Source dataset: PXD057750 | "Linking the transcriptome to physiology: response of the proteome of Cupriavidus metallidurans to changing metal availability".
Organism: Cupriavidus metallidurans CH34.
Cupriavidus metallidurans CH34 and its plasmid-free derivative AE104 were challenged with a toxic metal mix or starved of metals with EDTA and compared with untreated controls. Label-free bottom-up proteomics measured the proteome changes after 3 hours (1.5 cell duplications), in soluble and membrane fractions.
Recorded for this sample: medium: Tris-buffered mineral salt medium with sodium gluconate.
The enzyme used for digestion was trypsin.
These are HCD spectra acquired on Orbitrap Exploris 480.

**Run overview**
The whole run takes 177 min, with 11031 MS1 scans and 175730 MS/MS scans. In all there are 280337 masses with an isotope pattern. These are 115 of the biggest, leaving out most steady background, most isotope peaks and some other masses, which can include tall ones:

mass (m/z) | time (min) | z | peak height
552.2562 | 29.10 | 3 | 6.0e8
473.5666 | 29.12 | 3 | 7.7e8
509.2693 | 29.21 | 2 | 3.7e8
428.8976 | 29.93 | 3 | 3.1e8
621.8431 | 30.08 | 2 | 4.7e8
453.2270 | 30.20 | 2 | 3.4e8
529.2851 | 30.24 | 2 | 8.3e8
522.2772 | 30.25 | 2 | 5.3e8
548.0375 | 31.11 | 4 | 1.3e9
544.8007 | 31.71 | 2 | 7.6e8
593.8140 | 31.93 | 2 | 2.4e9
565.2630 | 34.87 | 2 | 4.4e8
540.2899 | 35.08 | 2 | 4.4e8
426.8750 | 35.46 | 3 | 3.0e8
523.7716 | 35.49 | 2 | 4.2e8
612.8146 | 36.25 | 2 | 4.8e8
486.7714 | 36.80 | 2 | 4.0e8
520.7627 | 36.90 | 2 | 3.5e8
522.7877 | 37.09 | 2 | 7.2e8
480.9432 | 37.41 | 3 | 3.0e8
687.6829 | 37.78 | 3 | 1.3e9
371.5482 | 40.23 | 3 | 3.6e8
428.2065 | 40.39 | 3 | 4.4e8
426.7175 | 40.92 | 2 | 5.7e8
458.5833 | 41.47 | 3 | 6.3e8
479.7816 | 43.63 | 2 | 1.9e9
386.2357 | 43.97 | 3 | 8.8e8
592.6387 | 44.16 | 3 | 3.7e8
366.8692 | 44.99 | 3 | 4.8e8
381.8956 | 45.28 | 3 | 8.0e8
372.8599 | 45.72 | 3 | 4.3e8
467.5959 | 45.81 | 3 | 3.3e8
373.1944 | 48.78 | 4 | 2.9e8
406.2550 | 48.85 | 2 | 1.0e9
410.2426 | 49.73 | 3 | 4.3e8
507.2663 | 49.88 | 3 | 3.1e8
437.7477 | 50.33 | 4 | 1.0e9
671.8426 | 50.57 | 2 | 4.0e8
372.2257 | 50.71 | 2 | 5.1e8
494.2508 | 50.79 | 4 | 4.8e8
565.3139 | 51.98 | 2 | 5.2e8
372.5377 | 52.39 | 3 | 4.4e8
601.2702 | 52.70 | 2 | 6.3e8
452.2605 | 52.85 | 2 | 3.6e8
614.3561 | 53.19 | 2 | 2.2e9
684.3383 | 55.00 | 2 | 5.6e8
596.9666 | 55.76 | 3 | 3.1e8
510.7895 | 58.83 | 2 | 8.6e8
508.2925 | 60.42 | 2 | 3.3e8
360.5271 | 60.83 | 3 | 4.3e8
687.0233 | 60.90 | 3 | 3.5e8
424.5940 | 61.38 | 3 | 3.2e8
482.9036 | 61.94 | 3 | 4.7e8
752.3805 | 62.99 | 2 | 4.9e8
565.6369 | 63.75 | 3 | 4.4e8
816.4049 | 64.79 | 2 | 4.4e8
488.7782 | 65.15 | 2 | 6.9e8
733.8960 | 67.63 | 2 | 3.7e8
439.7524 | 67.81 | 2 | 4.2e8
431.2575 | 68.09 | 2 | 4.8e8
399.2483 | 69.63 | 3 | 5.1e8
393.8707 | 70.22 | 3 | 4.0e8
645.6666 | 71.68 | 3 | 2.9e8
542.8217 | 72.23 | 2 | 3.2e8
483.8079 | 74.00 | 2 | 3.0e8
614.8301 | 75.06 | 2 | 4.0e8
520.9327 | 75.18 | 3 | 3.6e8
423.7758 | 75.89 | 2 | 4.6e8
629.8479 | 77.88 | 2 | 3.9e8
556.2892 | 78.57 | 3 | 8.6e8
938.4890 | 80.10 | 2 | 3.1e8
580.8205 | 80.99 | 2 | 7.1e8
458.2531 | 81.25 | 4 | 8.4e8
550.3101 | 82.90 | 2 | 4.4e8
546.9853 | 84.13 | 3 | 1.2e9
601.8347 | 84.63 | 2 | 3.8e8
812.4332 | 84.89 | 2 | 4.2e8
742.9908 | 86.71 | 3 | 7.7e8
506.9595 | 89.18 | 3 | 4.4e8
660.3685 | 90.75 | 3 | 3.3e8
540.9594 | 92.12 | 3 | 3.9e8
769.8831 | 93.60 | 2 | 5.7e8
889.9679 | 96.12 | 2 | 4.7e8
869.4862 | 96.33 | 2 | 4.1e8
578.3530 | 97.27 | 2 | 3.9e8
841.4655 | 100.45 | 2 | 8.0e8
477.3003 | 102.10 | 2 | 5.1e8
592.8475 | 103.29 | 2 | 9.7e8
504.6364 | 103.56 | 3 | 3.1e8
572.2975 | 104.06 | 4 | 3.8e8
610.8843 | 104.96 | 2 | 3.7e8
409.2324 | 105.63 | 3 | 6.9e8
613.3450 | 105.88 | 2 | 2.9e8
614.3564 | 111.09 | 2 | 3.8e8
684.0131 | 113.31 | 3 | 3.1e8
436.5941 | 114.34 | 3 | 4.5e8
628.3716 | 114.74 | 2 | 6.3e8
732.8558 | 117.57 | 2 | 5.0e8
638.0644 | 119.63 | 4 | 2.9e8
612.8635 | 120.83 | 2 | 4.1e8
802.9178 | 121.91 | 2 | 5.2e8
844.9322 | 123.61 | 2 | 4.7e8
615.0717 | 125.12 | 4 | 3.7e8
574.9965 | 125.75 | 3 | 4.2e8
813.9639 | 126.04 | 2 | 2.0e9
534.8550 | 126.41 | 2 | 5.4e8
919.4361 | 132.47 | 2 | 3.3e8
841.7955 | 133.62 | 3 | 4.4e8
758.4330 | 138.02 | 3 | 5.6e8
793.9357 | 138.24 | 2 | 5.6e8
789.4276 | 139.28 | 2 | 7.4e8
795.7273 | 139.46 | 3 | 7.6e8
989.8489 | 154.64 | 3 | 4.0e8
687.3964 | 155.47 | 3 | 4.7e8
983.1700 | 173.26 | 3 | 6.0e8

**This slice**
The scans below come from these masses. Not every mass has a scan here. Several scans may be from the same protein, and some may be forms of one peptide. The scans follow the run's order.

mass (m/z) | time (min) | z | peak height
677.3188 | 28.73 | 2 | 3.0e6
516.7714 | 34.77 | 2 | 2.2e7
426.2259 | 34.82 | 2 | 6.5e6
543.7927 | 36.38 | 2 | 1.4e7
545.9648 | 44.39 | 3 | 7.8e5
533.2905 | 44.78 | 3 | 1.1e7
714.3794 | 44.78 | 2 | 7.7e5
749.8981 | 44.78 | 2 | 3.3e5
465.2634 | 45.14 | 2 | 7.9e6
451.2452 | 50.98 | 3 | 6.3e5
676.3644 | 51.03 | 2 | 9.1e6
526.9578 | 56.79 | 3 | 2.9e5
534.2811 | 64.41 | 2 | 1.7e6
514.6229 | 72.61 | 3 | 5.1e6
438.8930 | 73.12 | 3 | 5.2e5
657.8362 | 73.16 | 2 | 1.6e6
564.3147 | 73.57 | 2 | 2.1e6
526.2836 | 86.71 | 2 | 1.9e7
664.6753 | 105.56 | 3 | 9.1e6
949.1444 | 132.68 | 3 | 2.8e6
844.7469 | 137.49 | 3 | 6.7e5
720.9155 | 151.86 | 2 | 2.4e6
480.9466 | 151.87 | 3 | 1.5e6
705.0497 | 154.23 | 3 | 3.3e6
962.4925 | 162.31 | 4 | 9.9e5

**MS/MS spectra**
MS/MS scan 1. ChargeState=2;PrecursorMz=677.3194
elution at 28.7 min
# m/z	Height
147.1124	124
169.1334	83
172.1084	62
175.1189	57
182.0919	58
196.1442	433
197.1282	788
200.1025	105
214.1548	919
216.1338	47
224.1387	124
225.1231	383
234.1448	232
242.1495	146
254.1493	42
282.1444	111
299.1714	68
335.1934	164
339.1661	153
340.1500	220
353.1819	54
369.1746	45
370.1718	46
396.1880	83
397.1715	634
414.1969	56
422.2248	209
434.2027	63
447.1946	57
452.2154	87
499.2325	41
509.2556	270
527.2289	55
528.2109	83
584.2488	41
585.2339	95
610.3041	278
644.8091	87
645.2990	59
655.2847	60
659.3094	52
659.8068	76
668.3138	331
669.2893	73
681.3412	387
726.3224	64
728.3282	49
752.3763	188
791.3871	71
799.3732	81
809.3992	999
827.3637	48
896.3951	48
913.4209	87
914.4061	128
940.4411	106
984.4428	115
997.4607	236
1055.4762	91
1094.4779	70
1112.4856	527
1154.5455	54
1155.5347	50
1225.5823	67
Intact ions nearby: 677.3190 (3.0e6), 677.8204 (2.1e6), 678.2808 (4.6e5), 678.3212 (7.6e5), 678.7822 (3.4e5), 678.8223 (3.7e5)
ID: QIDGMGAATSSTSK (prob. 0.99)
From: 2-methylaconitate cis-trans isomerase PrpF (Rmet_1584, Q1LN09)
Annotated peaks:
* 147.1124 = y1
* 234.1448 = y2
* 335.1934 = y3
* 422.2248 = y4
* 509.2556 = y5
* 610.3041 = y6
* 681.3412 = y7
* 752.3763 = y8
* 809.3992 = y9
* 940.4411 = y10
* 997.4607 = y11
* 499.2325 = y11++
* 1112.4856 = y12
* 1225.5823 = y13
* 242.1495 = b2
* 414.1969 = b4
* 216.1338 = y2-H2O
* 791.3871 = y9-H2O
* 1094.4779 = y12-H2O
* 224.1387 = b2-H2O
* 225.1231 = b2-NH3
* 339.1661 = b3-H2O
* 340.1500 = b3-NH3
* 396.1880 = b4-H2O
* 397.1715 = b4-NH3
* 527.2289 = b5-H2O
* 528.2109 = b5-NH3
* 584.2488 = b6-H2O
* 585.2339 = b6-NH3
* 655.2847 = b7-H2O
* 726.3224 = b8-H2O
* 827.3637 = b9-H2O
* 914.4061 = b10-H2O
* 214.1548 = a2
* 668.3138 = precursor-H2O++
* 200.1025 = internal GAA

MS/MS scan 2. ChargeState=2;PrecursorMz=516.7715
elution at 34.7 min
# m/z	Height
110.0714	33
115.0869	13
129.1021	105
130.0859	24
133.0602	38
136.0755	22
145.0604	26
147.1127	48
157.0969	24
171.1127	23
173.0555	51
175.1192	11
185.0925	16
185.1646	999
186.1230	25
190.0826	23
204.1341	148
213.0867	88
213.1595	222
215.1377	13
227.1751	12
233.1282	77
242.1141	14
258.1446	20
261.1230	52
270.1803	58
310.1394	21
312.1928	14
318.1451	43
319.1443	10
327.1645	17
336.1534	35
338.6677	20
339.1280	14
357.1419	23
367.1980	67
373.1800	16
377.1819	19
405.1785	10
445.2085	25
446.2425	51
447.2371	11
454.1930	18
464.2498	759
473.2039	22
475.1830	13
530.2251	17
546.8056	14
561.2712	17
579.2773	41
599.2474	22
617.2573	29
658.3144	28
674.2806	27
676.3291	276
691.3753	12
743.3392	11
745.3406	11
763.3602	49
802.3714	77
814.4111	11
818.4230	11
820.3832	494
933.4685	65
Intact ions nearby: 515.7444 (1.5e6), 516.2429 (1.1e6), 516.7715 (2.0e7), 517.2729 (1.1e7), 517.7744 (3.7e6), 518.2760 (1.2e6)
ID: VIGSPDPYGK (prob. 0.99)
From: 2-methylaconitate cis-trans isomerase PrpF (Rmet_1584, Q1LN09)
Annotated peaks:
* 147.1127 = y1
* 204.1341 = y2
* 367.1980 = y3
* 464.2498 = y4
* 579.2773 = y5
* 676.3291 = y6
* 338.6677 = y6++
* 763.3602 = y7
* 820.3832 = y8
* 933.4685 = y9
* 213.1595 = b2
* 270.1803 = b3
* 129.1021 = y1-H2O
* 130.0859 = y1-NH3
* 186.1230 = y2-H2O
* 446.2425 = y4-H2O
* 561.2712 = y5-H2O
* 658.3144 = y6-H2O
* 373.1800 = y7-H2O++
* 802.3714 = y8-H2O
* 185.1646 = a2
* 145.0604 = internal GS
* 157.0969 = internal SP-CO
* 171.1127 = internal IG
* 185.0925 = internal SP
* 213.0867 = internal PD
* 233.1282 = internal PY-CO
* 242.1141 = internal GSP
* 258.1446 = internal IGS
* 261.1230 = internal PY
* 310.1394 = internal PDP
* 318.1451 = internal PYG
* 357.1419 = internal GSPD
* 473.2039 = internal PDPY
* 530.2251 = internal PDPYG
* 136.0755 = imm(Y)

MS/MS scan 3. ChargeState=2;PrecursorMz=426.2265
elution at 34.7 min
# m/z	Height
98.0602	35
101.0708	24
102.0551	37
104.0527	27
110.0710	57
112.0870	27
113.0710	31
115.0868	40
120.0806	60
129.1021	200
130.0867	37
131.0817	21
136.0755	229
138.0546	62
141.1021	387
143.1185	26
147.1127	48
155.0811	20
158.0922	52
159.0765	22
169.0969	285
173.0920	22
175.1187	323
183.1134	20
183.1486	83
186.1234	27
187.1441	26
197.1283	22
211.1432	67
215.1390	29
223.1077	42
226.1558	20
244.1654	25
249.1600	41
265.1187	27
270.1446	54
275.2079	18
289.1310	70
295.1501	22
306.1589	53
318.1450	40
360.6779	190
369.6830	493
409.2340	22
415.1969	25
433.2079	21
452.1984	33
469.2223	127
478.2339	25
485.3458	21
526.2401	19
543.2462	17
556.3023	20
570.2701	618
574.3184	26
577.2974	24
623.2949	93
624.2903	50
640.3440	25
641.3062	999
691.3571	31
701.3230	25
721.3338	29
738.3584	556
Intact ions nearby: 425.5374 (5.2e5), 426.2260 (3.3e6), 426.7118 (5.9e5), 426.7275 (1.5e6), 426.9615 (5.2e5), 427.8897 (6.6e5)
ID: IPATYMR (prob. 0.99)
From: 2-methylaconitate cis-trans isomerase PrpF (Rmet_1584, Q1LN09)
Annotated peaks:
* 175.1187 = y1
* 306.1589 = y2
* 469.2223 = y3
* 570.2701 = y4
* 641.3062 = y5
* 738.3584 = y6
* 369.6830 = y6++
* 211.1432 = b2
* 158.0922 = y1-NH3
* 289.1310 = y2-NH3
* 452.1984 = y3-NH3
* 623.2949 = y5-H2O
* 721.3338 = y6-NH3
* 360.6779 = y6-H2O++
* 183.1486 = a2
* 141.1021 = internal PA-CO
* 155.0811 = internal AT-H2O
* 169.0969 = internal PA
* 173.0920 = internal AT
* 265.1187 = internal TY
* 270.1446 = internal PAT
* 433.2079 = internal PATY
* 104.0527 = imm(M)
* 112.0870 = imm(R-NH3)
* 136.0755 = imm(Y)

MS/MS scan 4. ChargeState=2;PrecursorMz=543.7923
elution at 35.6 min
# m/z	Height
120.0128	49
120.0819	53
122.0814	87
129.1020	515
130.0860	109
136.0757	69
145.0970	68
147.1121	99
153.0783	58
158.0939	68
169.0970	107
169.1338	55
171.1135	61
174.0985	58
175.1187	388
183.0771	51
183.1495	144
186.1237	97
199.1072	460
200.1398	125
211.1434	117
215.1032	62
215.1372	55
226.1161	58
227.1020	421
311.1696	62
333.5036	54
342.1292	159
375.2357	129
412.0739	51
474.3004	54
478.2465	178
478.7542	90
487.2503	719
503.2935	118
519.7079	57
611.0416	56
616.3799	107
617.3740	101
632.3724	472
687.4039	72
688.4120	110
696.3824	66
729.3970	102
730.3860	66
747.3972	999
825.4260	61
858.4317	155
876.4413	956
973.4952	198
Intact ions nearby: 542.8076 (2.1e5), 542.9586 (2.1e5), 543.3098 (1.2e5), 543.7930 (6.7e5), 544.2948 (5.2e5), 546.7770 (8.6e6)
ID: IPEN[Deamidated]GTVTVR (prob. 0.99)
From: 2-methylaconitate cis-trans isomerase PrpF (Rmet_1584, Q1LN09)
Annotated peaks:
* 175.1187 = y1
* 375.2357 = y3
* 474.3004 = y4
* 632.3724 = y6
* 747.3972 = y7
* 876.4413 = y8
* 973.4952 = y9
* 487.2503 = y9++
* 211.1434 = b2
* 158.0939 = y1-NH3
* 858.4317 = y8-H2O
* 478.2465 = y9-H2O++
* 183.1495 = a2
* 199.1072 = internal PE-CO
* 227.1020 = internal PE
* 342.1292 = internal PEN[Deamidated]

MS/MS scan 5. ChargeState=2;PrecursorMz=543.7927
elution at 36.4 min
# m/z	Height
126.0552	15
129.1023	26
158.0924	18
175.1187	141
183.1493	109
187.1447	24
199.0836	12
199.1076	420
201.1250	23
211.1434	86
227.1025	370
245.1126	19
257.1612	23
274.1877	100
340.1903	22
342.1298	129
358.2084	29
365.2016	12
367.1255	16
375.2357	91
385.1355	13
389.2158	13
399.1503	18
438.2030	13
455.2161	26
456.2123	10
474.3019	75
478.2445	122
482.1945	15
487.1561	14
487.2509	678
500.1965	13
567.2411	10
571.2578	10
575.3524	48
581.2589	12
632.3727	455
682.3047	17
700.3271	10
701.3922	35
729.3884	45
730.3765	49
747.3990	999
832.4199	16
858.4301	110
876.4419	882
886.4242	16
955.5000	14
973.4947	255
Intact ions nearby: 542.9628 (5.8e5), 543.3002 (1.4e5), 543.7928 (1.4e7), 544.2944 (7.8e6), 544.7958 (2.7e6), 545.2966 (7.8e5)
The same precursor as scan 4. The peaks in common include scan 4's y1, y3, y4, y6, y7, y8, y9 and y9++.
ID: IPEN[Deamidated]GTVTVR (prob. 0.99)
From: 2-methylaconitate cis-trans isomerase PrpF (Rmet_1584, Q1LN09)
Annotated peaks:
* 175.1187 = y1
* 274.1877 = y2
* 375.2357 = y3
* 474.3019 = y4
* 575.3524 = y5
* 632.3727 = y6
* 747.3990 = y7
* 876.4419 = y8
* 973.4947 = y9
* 487.2509 = y9++
* 211.1434 = b2
* 340.1903 = b3
* 455.2161 = b4
* 158.0924 = y1-NH3
* 257.1612 = y2-NH3
* 358.2084 = y3-NH3
* 729.3884 = y7-H2O
* 730.3765 = y7-NH3
* 365.2016 = y7-H2O++
* 858.4301 = y8-H2O
* 478.2445 = y9-H2O++
* 183.1493 = a2
* 199.1076 = internal PE-CO
* 201.1250 = internal TV
* 227.1025 = internal PE
* 342.1298 = internal PEN[Deamidated]
* 399.1503 = internal PEN[Deamidated]G
* 500.1965 = internal PEN[Deamidated]GT

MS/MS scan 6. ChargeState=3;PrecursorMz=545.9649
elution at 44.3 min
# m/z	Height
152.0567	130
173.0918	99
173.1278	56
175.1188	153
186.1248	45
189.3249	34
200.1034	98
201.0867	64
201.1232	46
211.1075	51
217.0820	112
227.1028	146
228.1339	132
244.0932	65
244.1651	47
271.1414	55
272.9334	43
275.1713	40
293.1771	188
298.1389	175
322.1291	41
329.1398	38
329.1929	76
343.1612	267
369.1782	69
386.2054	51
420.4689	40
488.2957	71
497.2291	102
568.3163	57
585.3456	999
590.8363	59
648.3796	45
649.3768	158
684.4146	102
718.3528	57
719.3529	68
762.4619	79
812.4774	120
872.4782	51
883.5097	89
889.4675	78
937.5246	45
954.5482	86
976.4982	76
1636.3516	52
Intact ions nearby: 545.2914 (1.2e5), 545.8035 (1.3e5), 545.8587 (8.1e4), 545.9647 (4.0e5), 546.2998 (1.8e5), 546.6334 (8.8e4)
ID: VQDLPEAAQVPGK[Carbamidomethyl]AR (prob. 0.70)
From: 2-methylaconitate cis-trans isomerase PrpF (Rmet_1584, Q1LN09), if the peptide is right
Annotated peaks:
* 175.1188 = y1
* 488.2957 = y4
* 585.3456 = y5
* 293.1771 = y5++
* 684.4146 = y6
* 812.4774 = y7
* 883.5097 = y8
* 954.5482 = y9
* 228.1339 = b2
* 343.1612 = b3
* 568.3163 = y5-NH3
* 937.5246 = y9-NH3
* 211.1075 = b2-NH3
* 173.0918 = internal EA-CO
* 200.1034 = internal AQ
* 201.0867 = internal EA
* 227.1028 = internal PE
* 244.0932 = internal QD
* 271.1414 = internal AAQ
* 298.1389 = internal PEA
* 369.1782 = internal PEAA

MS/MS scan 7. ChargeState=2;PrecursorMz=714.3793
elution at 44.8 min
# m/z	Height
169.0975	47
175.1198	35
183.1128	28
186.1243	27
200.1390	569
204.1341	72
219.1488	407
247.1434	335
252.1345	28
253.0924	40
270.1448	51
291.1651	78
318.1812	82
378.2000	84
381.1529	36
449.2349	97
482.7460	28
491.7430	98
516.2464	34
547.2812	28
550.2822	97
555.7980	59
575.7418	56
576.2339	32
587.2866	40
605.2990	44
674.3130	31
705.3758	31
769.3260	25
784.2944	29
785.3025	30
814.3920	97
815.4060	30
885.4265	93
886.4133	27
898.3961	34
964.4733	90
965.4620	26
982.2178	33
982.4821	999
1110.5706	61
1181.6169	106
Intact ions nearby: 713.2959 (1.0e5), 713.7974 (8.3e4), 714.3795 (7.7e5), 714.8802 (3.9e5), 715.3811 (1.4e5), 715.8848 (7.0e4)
ID: FVAKPATYTASSGK (prob. 0.99)
From: 2-methylaconitate cis-trans isomerase PrpF (Rmet_1584, Q1LN09)
Annotated peaks:
* 204.1341 = y2
* 291.1651 = y3
* 378.2000 = y4
* 449.2349 = y5
* 550.2822 = y6
* 814.3920 = y8
* 885.4265 = y9
* 982.4821 = y10
* 491.7430 = y10++
* 1110.5706 = y11
* 555.7980 = y11++
* 1181.6169 = y12
* 247.1434 = b2
* 318.1812 = b3
* 186.1243 = y2-H2O
* 964.4733 = y10-H2O
* 965.4620 = y10-NH3
* 482.7460 = y10-H2O++
* 547.2812 = y11-NH3++
* 219.1488 = a2
* 705.3758 = precursor-H2O++
* 169.0975 = internal PA
* 200.1390 = internal AK
* 252.1345 = internal PAT-H2O
* 270.1448 = internal PAT

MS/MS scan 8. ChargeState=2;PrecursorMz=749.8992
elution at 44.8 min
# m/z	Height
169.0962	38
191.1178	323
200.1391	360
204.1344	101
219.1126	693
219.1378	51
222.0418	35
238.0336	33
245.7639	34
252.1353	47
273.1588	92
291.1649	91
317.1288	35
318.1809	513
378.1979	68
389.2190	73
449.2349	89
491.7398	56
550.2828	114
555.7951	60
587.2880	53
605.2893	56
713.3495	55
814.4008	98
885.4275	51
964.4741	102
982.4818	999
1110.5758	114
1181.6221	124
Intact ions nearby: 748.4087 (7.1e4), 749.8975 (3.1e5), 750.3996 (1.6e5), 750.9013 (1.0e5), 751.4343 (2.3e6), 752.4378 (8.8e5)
Against scan 7, this peptide measures about 71.04 Da heavier. The two peak together, so the shorter may have broken off the longer in the ion source. Recurring here: scan 7's y6, y8, y9, y10, y10++, y11, y11++ and y12. Shifted by that mass: that scan's b2 to 318.1809 (b3 here), b3 to 389.2190 (b4 here).
ID: AFVAKPATYTASSGK (prob. 0.99)
From: 2-methylaconitate cis-trans isomerase PrpF (Rmet_1584, Q1LN09)
Annotated peaks:
* 204.1344 = y2
* 291.1649 = y3
* 378.1979 = y4
* 449.2349 = y5
* 550.2828 = y6
* 713.3495 = y7
* 814.4008 = y8
* 885.4275 = y9
* 982.4818 = y10
* 491.7398 = y10++
* 1110.5758 = y11
* 555.7951 = y11++
* 1181.6221 = y12
* 219.1126 = b2
* 318.1809 = b3
* 389.2190 = b4
* 273.1588 = y3-H2O
* 964.4741 = y10-H2O
* 191.1178 = a2
* 169.0962 = internal PA
* 200.1391 = internal AK
* 605.2893 = internal PATYTA

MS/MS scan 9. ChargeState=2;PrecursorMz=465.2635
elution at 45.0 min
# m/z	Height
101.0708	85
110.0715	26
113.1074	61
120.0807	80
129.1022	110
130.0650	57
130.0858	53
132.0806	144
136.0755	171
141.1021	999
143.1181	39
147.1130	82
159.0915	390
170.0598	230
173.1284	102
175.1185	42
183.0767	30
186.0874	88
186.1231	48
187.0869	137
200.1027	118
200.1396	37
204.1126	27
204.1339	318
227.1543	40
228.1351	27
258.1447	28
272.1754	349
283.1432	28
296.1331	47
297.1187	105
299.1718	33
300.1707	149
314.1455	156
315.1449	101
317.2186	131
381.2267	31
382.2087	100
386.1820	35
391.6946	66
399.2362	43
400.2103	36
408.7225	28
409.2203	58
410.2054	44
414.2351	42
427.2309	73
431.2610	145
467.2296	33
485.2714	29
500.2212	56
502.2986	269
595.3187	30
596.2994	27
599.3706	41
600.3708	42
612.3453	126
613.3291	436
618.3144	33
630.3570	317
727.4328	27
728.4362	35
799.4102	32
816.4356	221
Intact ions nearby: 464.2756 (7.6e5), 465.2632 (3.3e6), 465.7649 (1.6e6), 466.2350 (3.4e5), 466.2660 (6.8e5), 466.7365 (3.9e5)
ID: IWQANIGK (prob. 0.99)
From: 2-methylaconitate cis-trans isomerase PrpF (Rmet_1584, Q1LN09)
Annotated peaks:
* 147.1130 = y1
* 204.1339 = y2
* 317.2186 = y3
* 431.2610 = y4
* 502.2986 = y5
* 630.3570 = y6
* 816.4356 = y7
* 408.7225 = y7++
* 300.1707 = b2
* 129.1022 = y1-H2O
* 130.0858 = y1-NH3
* 186.1231 = y2-H2O
* 414.2351 = y4-NH3
* 485.2714 = y5-NH3
* 613.3291 = y6-NH3
* 799.4102 = y7-NH3
* 400.2103 = y7-NH3++
* 272.1754 = a2
* 186.0874 = internal AN
* 200.1027 = internal QA
* 200.1396 = internal NI-CO
* 228.1351 = internal NI
* 299.1718 = internal ANI
* 314.1455 = internal QAN
* 315.1449 = internal WQ
* 386.1820 = internal WQA
* 427.2309 = internal QANI
* 101.0708 = imm(Q)
* 159.0915 = imm(W)

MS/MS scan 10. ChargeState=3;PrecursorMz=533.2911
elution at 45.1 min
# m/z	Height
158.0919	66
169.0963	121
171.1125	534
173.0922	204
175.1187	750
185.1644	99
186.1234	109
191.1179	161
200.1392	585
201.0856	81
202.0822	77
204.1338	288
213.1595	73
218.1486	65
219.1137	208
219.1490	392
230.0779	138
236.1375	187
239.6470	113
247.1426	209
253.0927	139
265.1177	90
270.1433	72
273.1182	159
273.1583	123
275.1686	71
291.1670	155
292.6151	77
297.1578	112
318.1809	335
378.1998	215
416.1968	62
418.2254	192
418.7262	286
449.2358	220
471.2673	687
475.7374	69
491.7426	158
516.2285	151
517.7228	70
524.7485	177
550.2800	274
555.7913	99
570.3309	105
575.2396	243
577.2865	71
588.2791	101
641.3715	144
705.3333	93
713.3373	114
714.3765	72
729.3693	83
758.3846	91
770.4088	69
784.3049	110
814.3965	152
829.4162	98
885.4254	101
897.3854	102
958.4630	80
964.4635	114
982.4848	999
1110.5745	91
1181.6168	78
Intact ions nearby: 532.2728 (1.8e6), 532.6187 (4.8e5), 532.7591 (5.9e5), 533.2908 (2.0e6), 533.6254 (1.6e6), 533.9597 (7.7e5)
Relative to scan 8, this peptide measures about 99.07 Da heavier. The two peak together, so the shorter may have broken off the longer in the ion source. Shared peaks include that scan's y7, y8, y9, y10, y10++, y11, y11++ and y12. Moved by the same mass: scan 8's b2 to 318.1809 (b3 here).
ID: VAFVAKPATYTASSGK (prob. 0.99)
From: 2-methylaconitate cis-trans isomerase PrpF (Rmet_1584, Q1LN09)
Annotated peaks:
* 204.1338 = y2
* 291.1670 = y3
* 378.1998 = y4
* 449.2358 = y5
* 550.2800 = y6
* 713.3373 = y7
* 814.3965 = y8
* 885.4254 = y9
* 982.4848 = y10
* 491.7426 = y10++
* 1110.5745 = y11
* 555.7913 = y11++
* 1181.6168 = y12
* 714.3765 = y14++
* 171.1125 = b2
* 318.1809 = b3
* 186.1234 = y2-H2O
* 273.1583 = y3-H2O
* 964.4635 = y10-H2O
* 270.1433 = internal PAT

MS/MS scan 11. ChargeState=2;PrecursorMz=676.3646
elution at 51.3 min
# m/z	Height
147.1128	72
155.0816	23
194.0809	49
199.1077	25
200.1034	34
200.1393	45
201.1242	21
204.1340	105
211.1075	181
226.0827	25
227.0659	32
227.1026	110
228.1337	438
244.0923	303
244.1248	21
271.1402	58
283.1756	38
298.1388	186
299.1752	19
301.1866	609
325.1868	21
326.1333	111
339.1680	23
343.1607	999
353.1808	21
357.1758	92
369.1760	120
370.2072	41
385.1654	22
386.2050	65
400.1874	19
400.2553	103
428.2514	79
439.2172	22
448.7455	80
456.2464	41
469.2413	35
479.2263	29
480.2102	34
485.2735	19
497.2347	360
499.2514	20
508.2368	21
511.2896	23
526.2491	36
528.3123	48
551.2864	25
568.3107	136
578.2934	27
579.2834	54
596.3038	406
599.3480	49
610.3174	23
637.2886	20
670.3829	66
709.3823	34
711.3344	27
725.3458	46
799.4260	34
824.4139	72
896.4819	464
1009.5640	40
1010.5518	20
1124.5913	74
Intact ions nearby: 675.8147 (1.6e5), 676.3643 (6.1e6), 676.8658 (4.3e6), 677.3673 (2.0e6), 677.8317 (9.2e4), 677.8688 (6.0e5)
ID: VQDLPEAAQVPGK (prob. 0.99)
From: 2-methylaconitate cis-trans isomerase PrpF (Rmet_1584, Q1LN09)
Annotated peaks:
* 147.1128 = y1
* 204.1340 = y2
* 301.1866 = y3
* 400.2553 = y4
* 528.3123 = y5
* 599.3480 = y6
* 670.3829 = y7
* 799.4260 = y8
* 896.4819 = y9
* 448.7455 = y9++
* 1009.5640 = y10
* 1124.5913 = y11
* 228.1337 = b2
* 343.1607 = b3
* 456.2464 = b4
* 824.4139 = b8
* 283.1756 = y3-H2O
* 511.2896 = y5-NH3
* 211.1075 = b2-NH3
* 326.1333 = b3-NH3
* 439.2172 = b4-NH3
* 200.1393 = a2
* 428.2514 = a4
* 155.0816 = internal PG
* 199.1077 = internal PE-CO
* 200.1034 = internal AQ
* 227.1026 = internal PE
* 244.0923 = internal QD
* 271.1402 = internal AAQ
* 298.1388 = internal PEA
* 325.1868 = internal QVP
* 357.1758 = internal QDL
* 369.1760 = internal PEAA
* 370.2072 = internal AAQV
* 497.2347 = internal PEAAQ
* 596.3038 = internal PEAAQV

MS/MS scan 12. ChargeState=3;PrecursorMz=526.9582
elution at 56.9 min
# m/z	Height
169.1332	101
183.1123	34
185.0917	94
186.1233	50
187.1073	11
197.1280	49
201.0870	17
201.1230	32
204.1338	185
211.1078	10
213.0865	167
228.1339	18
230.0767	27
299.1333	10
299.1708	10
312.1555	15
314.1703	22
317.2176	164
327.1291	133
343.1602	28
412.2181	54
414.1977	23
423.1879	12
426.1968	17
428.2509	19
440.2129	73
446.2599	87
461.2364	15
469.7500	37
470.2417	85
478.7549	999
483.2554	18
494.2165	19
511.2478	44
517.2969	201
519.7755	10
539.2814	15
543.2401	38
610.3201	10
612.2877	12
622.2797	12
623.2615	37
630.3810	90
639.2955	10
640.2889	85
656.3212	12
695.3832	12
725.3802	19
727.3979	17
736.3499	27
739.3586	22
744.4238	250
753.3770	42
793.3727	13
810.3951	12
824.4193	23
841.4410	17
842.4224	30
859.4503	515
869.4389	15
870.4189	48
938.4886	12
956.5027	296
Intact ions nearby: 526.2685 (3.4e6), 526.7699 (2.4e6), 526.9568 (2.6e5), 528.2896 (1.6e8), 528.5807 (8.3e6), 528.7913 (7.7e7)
Compared with scan 11, the neutral mass is about 227.14 Da heavier. Shared peaks include scan 11's b2, b3 and b8.
ID: VQDLPEAAQVPGKAR (prob. 0.90)
From: 2-methylaconitate cis-trans isomerase PrpF (Rmet_1584, Q1LN09)
Annotated peaks:
* 228.1339 = b2
* 343.1602 = b3
* 753.3770 = b7
* 824.4193 = b8
* 211.1078 = b2-NH3
* 736.3499 = b7-NH3
* 725.3802 = a7

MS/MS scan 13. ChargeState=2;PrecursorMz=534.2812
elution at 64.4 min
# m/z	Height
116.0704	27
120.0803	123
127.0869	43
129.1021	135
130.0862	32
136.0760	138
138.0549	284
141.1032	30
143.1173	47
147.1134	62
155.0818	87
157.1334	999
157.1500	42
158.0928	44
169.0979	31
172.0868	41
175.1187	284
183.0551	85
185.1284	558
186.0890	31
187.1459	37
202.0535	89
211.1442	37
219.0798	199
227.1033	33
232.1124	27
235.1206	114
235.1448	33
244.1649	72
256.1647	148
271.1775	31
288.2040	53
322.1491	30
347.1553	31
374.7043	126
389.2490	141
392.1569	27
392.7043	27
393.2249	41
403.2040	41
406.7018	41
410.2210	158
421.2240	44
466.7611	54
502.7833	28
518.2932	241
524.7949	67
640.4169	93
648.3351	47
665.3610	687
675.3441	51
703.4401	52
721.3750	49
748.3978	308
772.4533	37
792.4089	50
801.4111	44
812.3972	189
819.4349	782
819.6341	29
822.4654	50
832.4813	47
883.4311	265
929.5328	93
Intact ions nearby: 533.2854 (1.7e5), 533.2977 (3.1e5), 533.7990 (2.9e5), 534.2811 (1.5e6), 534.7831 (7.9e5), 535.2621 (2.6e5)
ID: ALAM[Oxidation]FETIR (prob. 0.99)
From: 2-methylaconitate cis-trans isomerase PrpF (Rmet_1584, Q1LN09)
Annotated peaks:
* 175.1187 = y1
* 288.2040 = y2
* 389.2490 = y3
* 518.2932 = y4
* 665.3610 = y5
* 812.3972 = y6
* 406.7018 = y6++
* 883.4311 = y7
* 185.1284 = b2
* 256.1647 = b3
* 403.2040 = b4
* 158.0928 = y1-NH3
* 271.1775 = y2-NH3
* 648.3351 = y5-NH3
* 748.3978 = y6-CH4SO
* 374.7043 = y6-CH4SO++
* 819.4349 = y7-CH4SO
* 157.1334 = a2
* 219.0798 = internal AM[Oxidation]
* 120.0803 = imm(F)

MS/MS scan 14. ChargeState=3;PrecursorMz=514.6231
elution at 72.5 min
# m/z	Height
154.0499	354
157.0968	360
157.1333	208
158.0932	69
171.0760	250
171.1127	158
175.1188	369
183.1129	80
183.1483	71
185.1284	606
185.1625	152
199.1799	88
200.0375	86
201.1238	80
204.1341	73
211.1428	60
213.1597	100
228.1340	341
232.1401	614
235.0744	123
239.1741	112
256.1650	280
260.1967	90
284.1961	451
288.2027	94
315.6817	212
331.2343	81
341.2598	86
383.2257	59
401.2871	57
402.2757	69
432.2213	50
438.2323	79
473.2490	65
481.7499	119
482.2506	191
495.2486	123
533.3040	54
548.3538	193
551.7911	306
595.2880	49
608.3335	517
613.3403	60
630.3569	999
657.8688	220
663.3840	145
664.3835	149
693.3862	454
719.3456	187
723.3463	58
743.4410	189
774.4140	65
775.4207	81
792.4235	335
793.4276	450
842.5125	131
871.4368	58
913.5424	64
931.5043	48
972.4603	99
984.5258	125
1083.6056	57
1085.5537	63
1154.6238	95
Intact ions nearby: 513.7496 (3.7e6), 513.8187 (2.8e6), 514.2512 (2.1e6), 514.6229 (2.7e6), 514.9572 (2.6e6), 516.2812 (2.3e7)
ID: GVAVLINRPFQDGR (prob. 0.99)
From: Aldo/keto reductase, oxydireductase (Rmet_4782, Q1LDY2)
Annotated peaks:
* 175.1188 = y1
* 232.1401 = y2
* 719.3456 = y6
* 495.2486 = y8++
* 551.7911 = y9++
* 608.3335 = y10++
* 657.8688 = y11++
* 693.3862 = y12++
* 157.0968 = b2
* 228.1340 = b3
* 158.0932 = y1-NH3
* 972.4603 = y8-NH3
* 1085.5537 = y9-NH3
Another precursor seems to contribute: LAVLPASSLR (2+, m/z 513.82): b2 185.1284, b3 284.1961, y2 288.2027, y5 533.3040, y6 630.3569, y7 743.4410, y8 842.5125, y9 913.5424

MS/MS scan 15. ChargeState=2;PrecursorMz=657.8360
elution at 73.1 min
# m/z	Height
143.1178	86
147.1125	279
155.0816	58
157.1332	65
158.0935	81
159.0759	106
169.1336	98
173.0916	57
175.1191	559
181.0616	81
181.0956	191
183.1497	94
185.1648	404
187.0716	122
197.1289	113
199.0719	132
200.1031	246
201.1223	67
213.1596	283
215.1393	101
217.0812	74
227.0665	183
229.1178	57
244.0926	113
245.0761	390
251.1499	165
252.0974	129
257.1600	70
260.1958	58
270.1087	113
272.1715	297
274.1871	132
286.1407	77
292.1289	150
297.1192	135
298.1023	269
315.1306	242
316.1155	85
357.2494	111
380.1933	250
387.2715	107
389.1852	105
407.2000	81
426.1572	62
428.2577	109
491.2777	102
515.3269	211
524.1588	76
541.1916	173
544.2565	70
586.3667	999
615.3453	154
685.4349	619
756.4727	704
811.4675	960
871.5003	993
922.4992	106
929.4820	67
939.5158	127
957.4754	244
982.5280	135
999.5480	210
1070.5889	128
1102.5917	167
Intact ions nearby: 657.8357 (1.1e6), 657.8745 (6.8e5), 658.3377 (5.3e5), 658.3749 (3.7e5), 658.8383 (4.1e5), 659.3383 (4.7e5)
ID: EDAQDAVAQIVR (prob. 0.99)
From: Aldo/keto reductase, oxydireductase (Rmet_4782, Q1LDY2)
Annotated peaks:
* 175.1191 = y1
* 274.1871 = y2
* 387.2715 = y3
* 515.3269 = y4
* 586.3667 = y5
* 685.4349 = y6
* 756.4727 = y7
* 871.5003 = y8
* 999.5480 = y9
* 1070.5889 = y10
* 245.0761 = b2
* 316.1155 = b3
* 158.0935 = y1-NH3
* 257.1600 = y2-NH3
* 982.5280 = y9-NH3
* 491.2777 = y9-H2O++
* 227.0665 = b2-H2O
* 298.1023 = b3-H2O
* 426.1572 = b4-H2O
* 541.1916 = b5-H2O
* 217.0812 = a2
* 159.0759 = internal DA-CO
* 185.1648 = internal IV-CO
* 187.0716 = internal DA
* 200.1031 = internal AQ
* 213.1596 = internal IV
* 244.0926 = internal QD
* 286.1407 = internal DAV
* 315.1306 = internal DAQ

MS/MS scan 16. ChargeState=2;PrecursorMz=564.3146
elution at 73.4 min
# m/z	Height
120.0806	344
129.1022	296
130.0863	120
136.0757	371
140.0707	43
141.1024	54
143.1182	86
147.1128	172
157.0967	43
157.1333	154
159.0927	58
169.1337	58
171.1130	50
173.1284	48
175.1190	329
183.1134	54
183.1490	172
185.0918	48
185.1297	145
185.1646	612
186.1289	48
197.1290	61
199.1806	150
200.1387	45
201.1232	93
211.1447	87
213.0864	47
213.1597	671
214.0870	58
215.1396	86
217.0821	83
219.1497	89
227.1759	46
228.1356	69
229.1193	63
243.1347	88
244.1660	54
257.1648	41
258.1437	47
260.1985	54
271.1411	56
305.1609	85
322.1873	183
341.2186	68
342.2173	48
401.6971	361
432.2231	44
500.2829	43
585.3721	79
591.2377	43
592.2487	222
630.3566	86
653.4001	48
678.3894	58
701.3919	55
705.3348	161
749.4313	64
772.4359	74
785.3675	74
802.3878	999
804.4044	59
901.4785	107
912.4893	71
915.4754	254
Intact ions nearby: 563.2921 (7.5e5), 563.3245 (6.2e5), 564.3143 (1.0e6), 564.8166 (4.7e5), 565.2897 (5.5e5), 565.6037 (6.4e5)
ID: VLLPLC[Carbamidomethyl]QER (prob. 0.99)
From: Aldo/keto reductase, oxydireductase (Rmet_4782, Q1LDY2)
Annotated peaks:
* 175.1190 = y1
* 432.2231 = y3
* 592.2487 = y4
* 705.3348 = y5
* 802.3878 = y6
* 401.6971 = y6++
* 915.4754 = y7
* 213.1597 = b2
* 785.3675 = y6-NH3
* 185.1646 = a2
* 183.1490 = internal LP-CO
* 211.1447 = internal LP
Another precursor seems to contribute: LLEAAGVELGR (2+, m/z 564.32): b2 227.1759, y6 630.3566, y7 701.3919, y8 772.4359, y9 901.4785

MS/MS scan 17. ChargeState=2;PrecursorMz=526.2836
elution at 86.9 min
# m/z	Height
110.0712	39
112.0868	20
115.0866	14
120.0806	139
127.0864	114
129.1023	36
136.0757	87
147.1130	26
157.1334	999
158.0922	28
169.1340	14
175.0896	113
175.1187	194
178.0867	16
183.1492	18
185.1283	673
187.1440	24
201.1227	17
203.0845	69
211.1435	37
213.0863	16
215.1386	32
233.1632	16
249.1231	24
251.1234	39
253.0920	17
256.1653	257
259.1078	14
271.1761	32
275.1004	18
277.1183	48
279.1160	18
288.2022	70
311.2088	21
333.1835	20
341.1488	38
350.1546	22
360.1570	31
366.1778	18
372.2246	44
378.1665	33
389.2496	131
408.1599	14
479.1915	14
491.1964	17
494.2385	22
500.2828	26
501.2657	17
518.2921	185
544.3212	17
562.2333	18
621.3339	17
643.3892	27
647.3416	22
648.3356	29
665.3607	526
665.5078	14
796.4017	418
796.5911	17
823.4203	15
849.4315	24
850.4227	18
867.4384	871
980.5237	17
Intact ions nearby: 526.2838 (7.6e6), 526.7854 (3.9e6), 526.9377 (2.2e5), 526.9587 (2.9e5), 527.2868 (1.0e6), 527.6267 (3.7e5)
Relative to scan 13, the neutral mass is about 16.00 Da lighter. Shared peaks include that scan's b2, b3, y1, y2, y3, y4 and y5. Moved by the same mass: scan 13's y6 to 796.4017, y7 to 867.4384.
ID: ALAMFETIR (prob. 0.99)
From: 2-methylaconitate cis-trans isomerase PrpF (Rmet_1584, Q1LN09)
Annotated peaks:
* 175.1187 = y1
* 288.2022 = y2
* 389.2496 = y3
* 518.2921 = y4
* 665.3607 = y5
* 333.1835 = y5++
* 796.4017 = y6
* 867.4384 = y7
* 980.5237 = y8
* 185.1283 = b2
* 256.1653 = b3
* 158.0922 = y1-NH3
* 271.1761 = y2-NH3
* 372.2246 = y3-NH3
* 500.2828 = y4-H2O
* 501.2657 = y4-NH3
* 648.3356 = y5-NH3
* 849.4315 = y7-H2O
* 157.1334 = a2
* 175.0896 = internal AM-CO
* 187.1440 = internal TI-CO
* 203.0845 = internal AM
* 215.1386 = internal TI
* 249.1231 = internal FE-CO
* 251.1234 = internal MF-CO
* 259.1078 = internal FE-H2O
* 277.1183 = internal FE
* 279.1160 = internal MF
* 350.1546 = internal AMF
* 360.1570 = internal FET-H2O
* 378.1665 = internal FET
* 408.1599 = internal MFE
* 479.1915 = internal AMFE
* 112.0868 = imm(R-NH3)
* 120.0806 = imm(F)
Another precursor seems to contribute: HIDQITEVVQQIR (3+, m/z 526.96): b3 366.1778, b4 494.2385, y4 544.3212, y5 643.3892

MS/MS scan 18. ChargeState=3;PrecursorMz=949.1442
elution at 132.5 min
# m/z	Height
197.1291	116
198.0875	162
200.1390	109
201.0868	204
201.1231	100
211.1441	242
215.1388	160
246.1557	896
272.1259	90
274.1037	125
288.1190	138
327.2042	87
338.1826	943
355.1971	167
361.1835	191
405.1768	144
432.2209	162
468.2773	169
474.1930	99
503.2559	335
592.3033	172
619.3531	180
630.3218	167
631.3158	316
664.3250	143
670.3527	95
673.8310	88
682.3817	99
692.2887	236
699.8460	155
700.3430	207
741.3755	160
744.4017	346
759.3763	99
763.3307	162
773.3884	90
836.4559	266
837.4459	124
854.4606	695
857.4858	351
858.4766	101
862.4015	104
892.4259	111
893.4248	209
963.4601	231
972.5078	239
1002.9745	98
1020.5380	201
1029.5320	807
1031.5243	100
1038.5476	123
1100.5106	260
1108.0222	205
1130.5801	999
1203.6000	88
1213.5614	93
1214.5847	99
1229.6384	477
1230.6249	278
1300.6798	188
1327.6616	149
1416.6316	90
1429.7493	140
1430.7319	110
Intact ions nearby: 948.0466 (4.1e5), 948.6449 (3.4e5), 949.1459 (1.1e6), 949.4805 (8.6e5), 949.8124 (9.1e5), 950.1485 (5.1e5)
ID: LPSAVVDTAPSYGSAEAVTGDLLQAADAR (prob. 0.99)
From: Aldo/keto reductase, oxydireductase (Rmet_4782, Q1LDY2)
Annotated peaks:
* 246.1557 = y2
* 361.1835 = y3
* 432.2209 = y4
* 503.2559 = y5
* 631.3158 = y6
* 744.4017 = y7
* 857.4858 = y8
* 972.5078 = y9
* 1029.5320 = y10
* 1130.5801 = y11
* 1229.6384 = y12
* 1300.6798 = y13
* 211.1441 = b2
* 468.2773 = b5
* 682.3817 = b7
* 854.4606 = b9
* 1038.5476 = b11
* 836.4559 = b9-H2O
* 1020.5380 = b11-H2O
* 1327.6616 = b14-H2O
* 201.0868 = internal AE
* 201.1231 = internal VT
* 272.1259 = internal AEA
* 274.1037 = internal TGD
* 288.1190 = internal DTA
* 355.1971 = internal PSAV
* 405.1768 = internal PSYG

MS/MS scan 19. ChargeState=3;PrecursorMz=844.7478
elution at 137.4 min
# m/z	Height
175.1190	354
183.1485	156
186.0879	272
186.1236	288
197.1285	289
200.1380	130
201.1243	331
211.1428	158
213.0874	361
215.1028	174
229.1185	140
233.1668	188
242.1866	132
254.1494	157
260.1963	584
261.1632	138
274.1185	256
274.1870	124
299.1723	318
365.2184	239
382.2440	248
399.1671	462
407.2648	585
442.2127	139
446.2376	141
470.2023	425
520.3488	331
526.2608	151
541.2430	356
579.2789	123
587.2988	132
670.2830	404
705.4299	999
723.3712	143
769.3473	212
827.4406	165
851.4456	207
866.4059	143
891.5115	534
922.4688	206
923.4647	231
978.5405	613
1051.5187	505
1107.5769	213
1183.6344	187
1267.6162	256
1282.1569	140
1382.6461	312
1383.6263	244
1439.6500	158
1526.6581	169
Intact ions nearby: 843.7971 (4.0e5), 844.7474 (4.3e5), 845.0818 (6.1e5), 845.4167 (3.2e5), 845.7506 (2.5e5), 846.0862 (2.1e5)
ID: GKPVPDWAAEVDC[Carbamidomethyl]ESWGQLFLK (prob. 0.99)
From: Aldo/keto reductase, oxydireductase (Rmet_4782, Q1LDY2)
Annotated peaks:
* 260.1963 = y2
* 407.2648 = y3
* 520.3488 = y4
* 705.4299 = y6
* 891.5115 = y7
* 978.5405 = y8
* 1107.5769 = y9
* 1267.6162 = y10
* 1382.6461 = y11
* 186.1236 = b2
* 382.2440 = b4
* 851.4456 = b8
* 922.4688 = b9
* 1051.5187 = b10
* 526.2608 = b10++
* 242.1866 = y2-H2O
* 365.2184 = b4-NH3
* 186.0879 = internal GQ
* 197.1285 = internal PV
* 201.1243 = internal EV-CO
* 213.0874 = internal PD
* 215.1028 = internal VD
* 229.1185 = internal EV
* 274.1185 = internal SW
* 299.1723 = internal GQL
* 399.1671 = internal PDW
* 446.2376 = internal GQLF
* 470.2023 = internal PDWA
* 541.2430 = internal PDWAA
* 670.2830 = internal PDWAAE
* 923.4647 = b9 M+1

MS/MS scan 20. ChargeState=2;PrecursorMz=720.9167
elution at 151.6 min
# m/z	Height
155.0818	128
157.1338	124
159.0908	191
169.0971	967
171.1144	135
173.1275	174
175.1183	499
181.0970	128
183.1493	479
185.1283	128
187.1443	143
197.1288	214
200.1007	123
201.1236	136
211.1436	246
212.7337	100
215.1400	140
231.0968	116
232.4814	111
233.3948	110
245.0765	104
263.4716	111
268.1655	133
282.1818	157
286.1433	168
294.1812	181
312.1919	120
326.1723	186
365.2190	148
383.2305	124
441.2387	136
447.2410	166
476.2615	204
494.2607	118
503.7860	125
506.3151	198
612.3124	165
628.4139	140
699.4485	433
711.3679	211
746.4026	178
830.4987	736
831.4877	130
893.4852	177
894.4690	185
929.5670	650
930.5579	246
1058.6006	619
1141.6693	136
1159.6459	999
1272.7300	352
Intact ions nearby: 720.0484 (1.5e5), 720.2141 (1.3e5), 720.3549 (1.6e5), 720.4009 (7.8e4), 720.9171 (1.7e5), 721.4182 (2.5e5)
ID: APLTEVMAVLLQR (prob. 0.99)
From: Aldo/keto reductase, oxydireductase (Rmet_4782, Q1LDY2)
Annotated peaks:
* 175.1183 = y1
* 628.4139 = y5
* 699.4485 = y6
* 830.4987 = y7
* 929.5670 = y8
* 1058.6006 = y9
* 1159.6459 = y10
* 1272.7300 = y11
* 169.0971 = b2
* 282.1818 = b3
* 383.2305 = b4
* 365.2190 = b4-H2O
* 494.2607 = b5-H2O
* 894.4690 = b9-H2O
* 171.1144 = internal AV
* 183.1493 = internal PL-CO
* 187.1443 = internal LT-CO
* 197.1288 = internal LT-H2O
* 211.1436 = internal PL
* 215.1400 = internal LT
* 231.0968 = internal TE
* 294.1812 = internal PLT-H2O
* 312.1919 = internal PLT

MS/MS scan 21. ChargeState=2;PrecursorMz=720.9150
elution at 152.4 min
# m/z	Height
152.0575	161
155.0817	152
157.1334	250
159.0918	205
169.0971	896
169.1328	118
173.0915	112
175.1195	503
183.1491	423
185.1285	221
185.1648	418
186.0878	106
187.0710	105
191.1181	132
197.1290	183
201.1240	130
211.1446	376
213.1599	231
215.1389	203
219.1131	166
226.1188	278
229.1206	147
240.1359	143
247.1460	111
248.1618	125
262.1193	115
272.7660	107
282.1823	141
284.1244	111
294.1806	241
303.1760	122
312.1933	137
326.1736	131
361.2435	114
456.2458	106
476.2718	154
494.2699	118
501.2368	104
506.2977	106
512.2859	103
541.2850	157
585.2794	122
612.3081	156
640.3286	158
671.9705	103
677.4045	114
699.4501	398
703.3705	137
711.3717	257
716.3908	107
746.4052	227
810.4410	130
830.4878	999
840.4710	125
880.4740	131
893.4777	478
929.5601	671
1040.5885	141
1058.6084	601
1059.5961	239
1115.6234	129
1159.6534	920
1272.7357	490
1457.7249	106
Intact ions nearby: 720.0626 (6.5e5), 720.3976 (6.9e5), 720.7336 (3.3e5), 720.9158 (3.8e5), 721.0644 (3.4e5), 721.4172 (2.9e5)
The same precursor as scan 20. The peaks in common include scan 20's b3, y1, y6, y7, y8, y9, y10 and y11.
ID: APLTEVMAVLLQR (prob. 0.99)
From: Aldo/keto reductase, oxydireductase (Rmet_4782, Q1LDY2)
Annotated peaks:
* 175.1195 = y1
* 303.1760 = y2
* 699.4501 = y6
* 830.4878 = y7
* 929.5601 = y8
* 1058.6084 = y9
* 1159.6534 = y10
* 1272.7357 = y11
* 169.0971 = b2
* 282.1823 = b3
* 1040.5885 = y9-H2O
* 183.1491 = internal PL-CO
* 185.1648 = internal VL-CO
* 201.1240 = internal EV-CO
* 211.1446 = internal PL
* 213.1599 = internal VL
* 215.1389 = internal LT
* 229.1206 = internal EV
* 294.1806 = internal PLT-H2O
* 312.1933 = internal PLT
Another precursor seems to contribute: VPAATEAAVTLGALFGNVTVEK (3+, m/z 720.06): b2 197.1290, y4 476.2718, b7 640.3286, b8 711.3717, y7 746.4052, b9 810.4410, y8 893.4777

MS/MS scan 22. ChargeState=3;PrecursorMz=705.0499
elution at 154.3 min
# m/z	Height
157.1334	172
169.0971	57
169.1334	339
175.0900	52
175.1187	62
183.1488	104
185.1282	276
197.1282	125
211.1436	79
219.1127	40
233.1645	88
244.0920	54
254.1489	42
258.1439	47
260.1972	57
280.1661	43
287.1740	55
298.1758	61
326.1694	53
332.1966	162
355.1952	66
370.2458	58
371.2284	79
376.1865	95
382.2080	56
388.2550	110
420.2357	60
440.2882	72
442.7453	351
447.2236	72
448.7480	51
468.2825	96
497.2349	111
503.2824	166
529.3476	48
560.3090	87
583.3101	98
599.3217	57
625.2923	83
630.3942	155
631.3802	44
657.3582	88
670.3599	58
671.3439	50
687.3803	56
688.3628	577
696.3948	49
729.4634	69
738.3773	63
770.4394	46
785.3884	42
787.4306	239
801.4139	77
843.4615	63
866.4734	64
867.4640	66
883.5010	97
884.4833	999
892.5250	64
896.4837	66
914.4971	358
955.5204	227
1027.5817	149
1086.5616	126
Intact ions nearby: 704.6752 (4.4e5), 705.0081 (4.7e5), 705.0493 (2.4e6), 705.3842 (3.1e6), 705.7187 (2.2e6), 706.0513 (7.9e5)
ID: IAFIDPLSGLMAPVGQNQLK selected as M+1 (prob. 0.90)
From: ABC-type transporter, periplasmic component: HAAT family (Rmet_1862, Q1LM85)
Annotated peaks:
* 260.1972 = y2
* 388.2550 = y3
* 687.3803 = y6
* 883.5010 = y8
* 185.1282 = b2
* 332.1966 = b3
* 560.3090 = b5
* 657.3582 = b6
* 770.4394 = b7
* 914.4971 = b9
* 1027.5817 = b10
* 370.2458 = y3-H2O
* 371.2284 = y3-NH3
* 670.3599 = y6-NH3
* 866.4734 = y8-NH3
* 955.5204 = y18-H2O++
* 896.4837 = b9-H2O
* 157.1334 = a2
* 254.1489 = internal PVG
* 258.1439 = internal LSG
* 280.1661 = internal PLS-H2O
* 298.1758 = internal PLS
* 326.1694 = internal IDP
* 355.1952 = internal PLSG
* 376.1865 = internal FID
* 382.2080 = internal PVGQ
* 447.2236 = internal AFID
* 468.2825 = internal PLSGL
* 599.3217 = internal PLSGLM
Another precursor seems to contribute: LDDAGM[Oxidation]AAQMAEYVTAAVLR (3+, m/z 704.67): y1 175.1187, y5 529.3476, y6 630.3942, y7 729.4634, y8 892.5250

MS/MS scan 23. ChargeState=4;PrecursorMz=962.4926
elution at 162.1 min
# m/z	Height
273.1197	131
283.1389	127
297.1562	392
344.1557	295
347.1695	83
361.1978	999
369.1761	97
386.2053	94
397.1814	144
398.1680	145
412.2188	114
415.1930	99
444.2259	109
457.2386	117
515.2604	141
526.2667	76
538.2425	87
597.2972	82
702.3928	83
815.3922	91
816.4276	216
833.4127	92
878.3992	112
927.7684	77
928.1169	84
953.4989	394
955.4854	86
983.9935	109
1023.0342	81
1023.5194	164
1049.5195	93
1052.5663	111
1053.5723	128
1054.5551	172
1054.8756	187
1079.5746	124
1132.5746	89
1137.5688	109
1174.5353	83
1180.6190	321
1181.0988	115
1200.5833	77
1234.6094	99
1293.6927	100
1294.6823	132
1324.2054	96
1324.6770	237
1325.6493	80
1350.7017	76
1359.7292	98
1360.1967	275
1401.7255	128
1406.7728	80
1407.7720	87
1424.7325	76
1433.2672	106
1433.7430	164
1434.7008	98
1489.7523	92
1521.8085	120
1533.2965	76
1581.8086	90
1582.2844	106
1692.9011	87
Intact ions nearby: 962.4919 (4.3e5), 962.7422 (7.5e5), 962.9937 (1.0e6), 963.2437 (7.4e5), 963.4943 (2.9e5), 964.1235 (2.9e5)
ID: ISANAASAPAQFASSLSDLHTDAVDLLQVHNLIDWR (prob. 0.90)
From: Aldo/keto reductase, oxydireductase (Rmet_4782, Q1LDY2)
Annotated peaks:
* 361.1978 = y2
* 702.3928 = y5
* 816.4276 = y6
* 953.4989 = y7
* 1052.5663 = y8
* 1180.6190 = y9
* 1293.6927 = y10
* 1406.7728 = y11
* 1521.8085 = y12
* 1023.0342 = y17++
* 1079.5746 = y18++
* 1054.5551 = y28+++
* 386.2053 = b4
* 457.2386 = b5
* 1200.5833 = b13
* 1350.7017 = y24-H2O++
* 1424.7325 = y25-NH3++
* 369.1761 = b4-NH3
* 597.2972 = b7-H2O
* 1325.6493 = b27-NH3++
* 273.1197 = internal SAN
* 297.1562 = internal PAQ
* 344.1557 = internal SANA
* 347.1695 = internal AQF
* 444.2259 = internal PAQF
* 515.2604 = internal PAQFA
* 1053.5723 = y8 M+1
* 1407.7720 = y11 M+1

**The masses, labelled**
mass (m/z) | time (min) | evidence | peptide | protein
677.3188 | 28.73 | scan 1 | QIDGMGAATSSTSK | 2-methylaconitate cis-trans isomerase PrpF (Q1LN09)
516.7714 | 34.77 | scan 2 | VIGSPDPYGK | 2-methylaconitate cis-trans isomerase PrpF (Q1LN09)
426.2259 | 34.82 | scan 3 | IPATYMR | 2-methylaconitate cis-trans isomerase PrpF (Q1LN09)
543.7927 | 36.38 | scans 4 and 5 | IPEN[Deamidated]GTVTVR | 2-methylaconitate cis-trans isomerase PrpF (Q1LN09)
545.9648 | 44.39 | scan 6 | VQDLPEAAQVPGK[Carbamidomethyl]AR (uncertain) | 2-methylaconitate cis-trans isomerase PrpF (Q1LN09), if the peptide is right
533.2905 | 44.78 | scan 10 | VAFVAKPATYTASSGK | 2-methylaconitate cis-trans isomerase PrpF (Q1LN09)
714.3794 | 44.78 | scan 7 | FVAKPATYTASSGK | 2-methylaconitate cis-trans isomerase PrpF (Q1LN09)
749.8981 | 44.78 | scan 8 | AFVAKPATYTASSGK | 2-methylaconitate cis-trans isomerase PrpF (Q1LN09)
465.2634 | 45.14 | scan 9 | IWQANIGK | 2-methylaconitate cis-trans isomerase PrpF (Q1LN09)
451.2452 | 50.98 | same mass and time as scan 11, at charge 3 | VQDLPEAAQVPGK | 2-methylaconitate cis-trans isomerase PrpF (Q1LN09)
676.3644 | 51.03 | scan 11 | VQDLPEAAQVPGK | 2-methylaconitate cis-trans isomerase PrpF (Q1LN09)
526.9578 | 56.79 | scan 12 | VQDLPEAAQVPGKAR | 2-methylaconitate cis-trans isomerase PrpF (Q1LN09)
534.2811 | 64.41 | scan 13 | ALAM[Oxidation]FETIR | 2-methylaconitate cis-trans isomerase PrpF (Q1LN09)
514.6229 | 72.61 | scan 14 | GVAVLINRPFQDGR | Aldo/keto reductase, oxydireductase (Q1LDY2)
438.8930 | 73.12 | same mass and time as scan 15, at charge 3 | EDAQDAVAQIVR | Aldo/keto reductase, oxydireductase (Q1LDY2)
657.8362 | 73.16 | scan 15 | EDAQDAVAQIVR | Aldo/keto reductase, oxydireductase (Q1LDY2)
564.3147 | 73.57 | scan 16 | VLLPLC[Carbamidomethyl]QER | Aldo/keto reductase, oxydireductase (Q1LDY2)
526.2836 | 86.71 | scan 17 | ALAMFETIR | 2-methylaconitate cis-trans isomerase PrpF (Q1LN09)
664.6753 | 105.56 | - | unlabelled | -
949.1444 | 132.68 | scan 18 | LPSAVVDTAPSYGSAEAVTGDLLQAADAR | Aldo/keto reductase, oxydireductase (Q1LDY2)
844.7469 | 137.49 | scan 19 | GKPVPDWAAEVDC[Carbamidomethyl]ESWGQLFLK | Aldo/keto reductase, oxydireductase (Q1LDY2)
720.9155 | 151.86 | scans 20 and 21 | APLTEVMAVLLQR | Aldo/keto reductase, oxydireductase (Q1LDY2)
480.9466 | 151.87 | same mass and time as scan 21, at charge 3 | APLTEVMAVLLQR | Aldo/keto reductase, oxydireductase (Q1LDY2)
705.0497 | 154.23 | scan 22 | IAFIDPLSGLMAPVGQNQLK selected as M+1 | ABC-type transporter, periplasmic component: HAAT family (Q1LM85)
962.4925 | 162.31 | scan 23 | ISANAASAPAQFASSLSDLHTDAVDLLQVHNLIDWR | Aldo/keto reductase, oxydireductase (Q1LDY2)

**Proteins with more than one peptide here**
- Scans 1, 2, 3, 4, 5, 7, 8, 9, 10, 11, 12, 13 and 17: 11 peptides of 2-methylaconitate cis-trans isomerase PrpF (Rmet_1584, Q1LN09). These scans cover residues 9-15, 26-40, 47-70, 126-143, 247-255 and 280-295 of its 397 residues. Scan 6 may belong here too.
- Scans 14, 15, 16, 18, 19, 20, 21 and 23: 7 peptides of Aldo/keto reductase, oxydireductase (Rmet_4782, Q1LDY2). These scans cover residues 69-110, 119-154, 179-190, 211-233 and 240-261 of its 307 residues.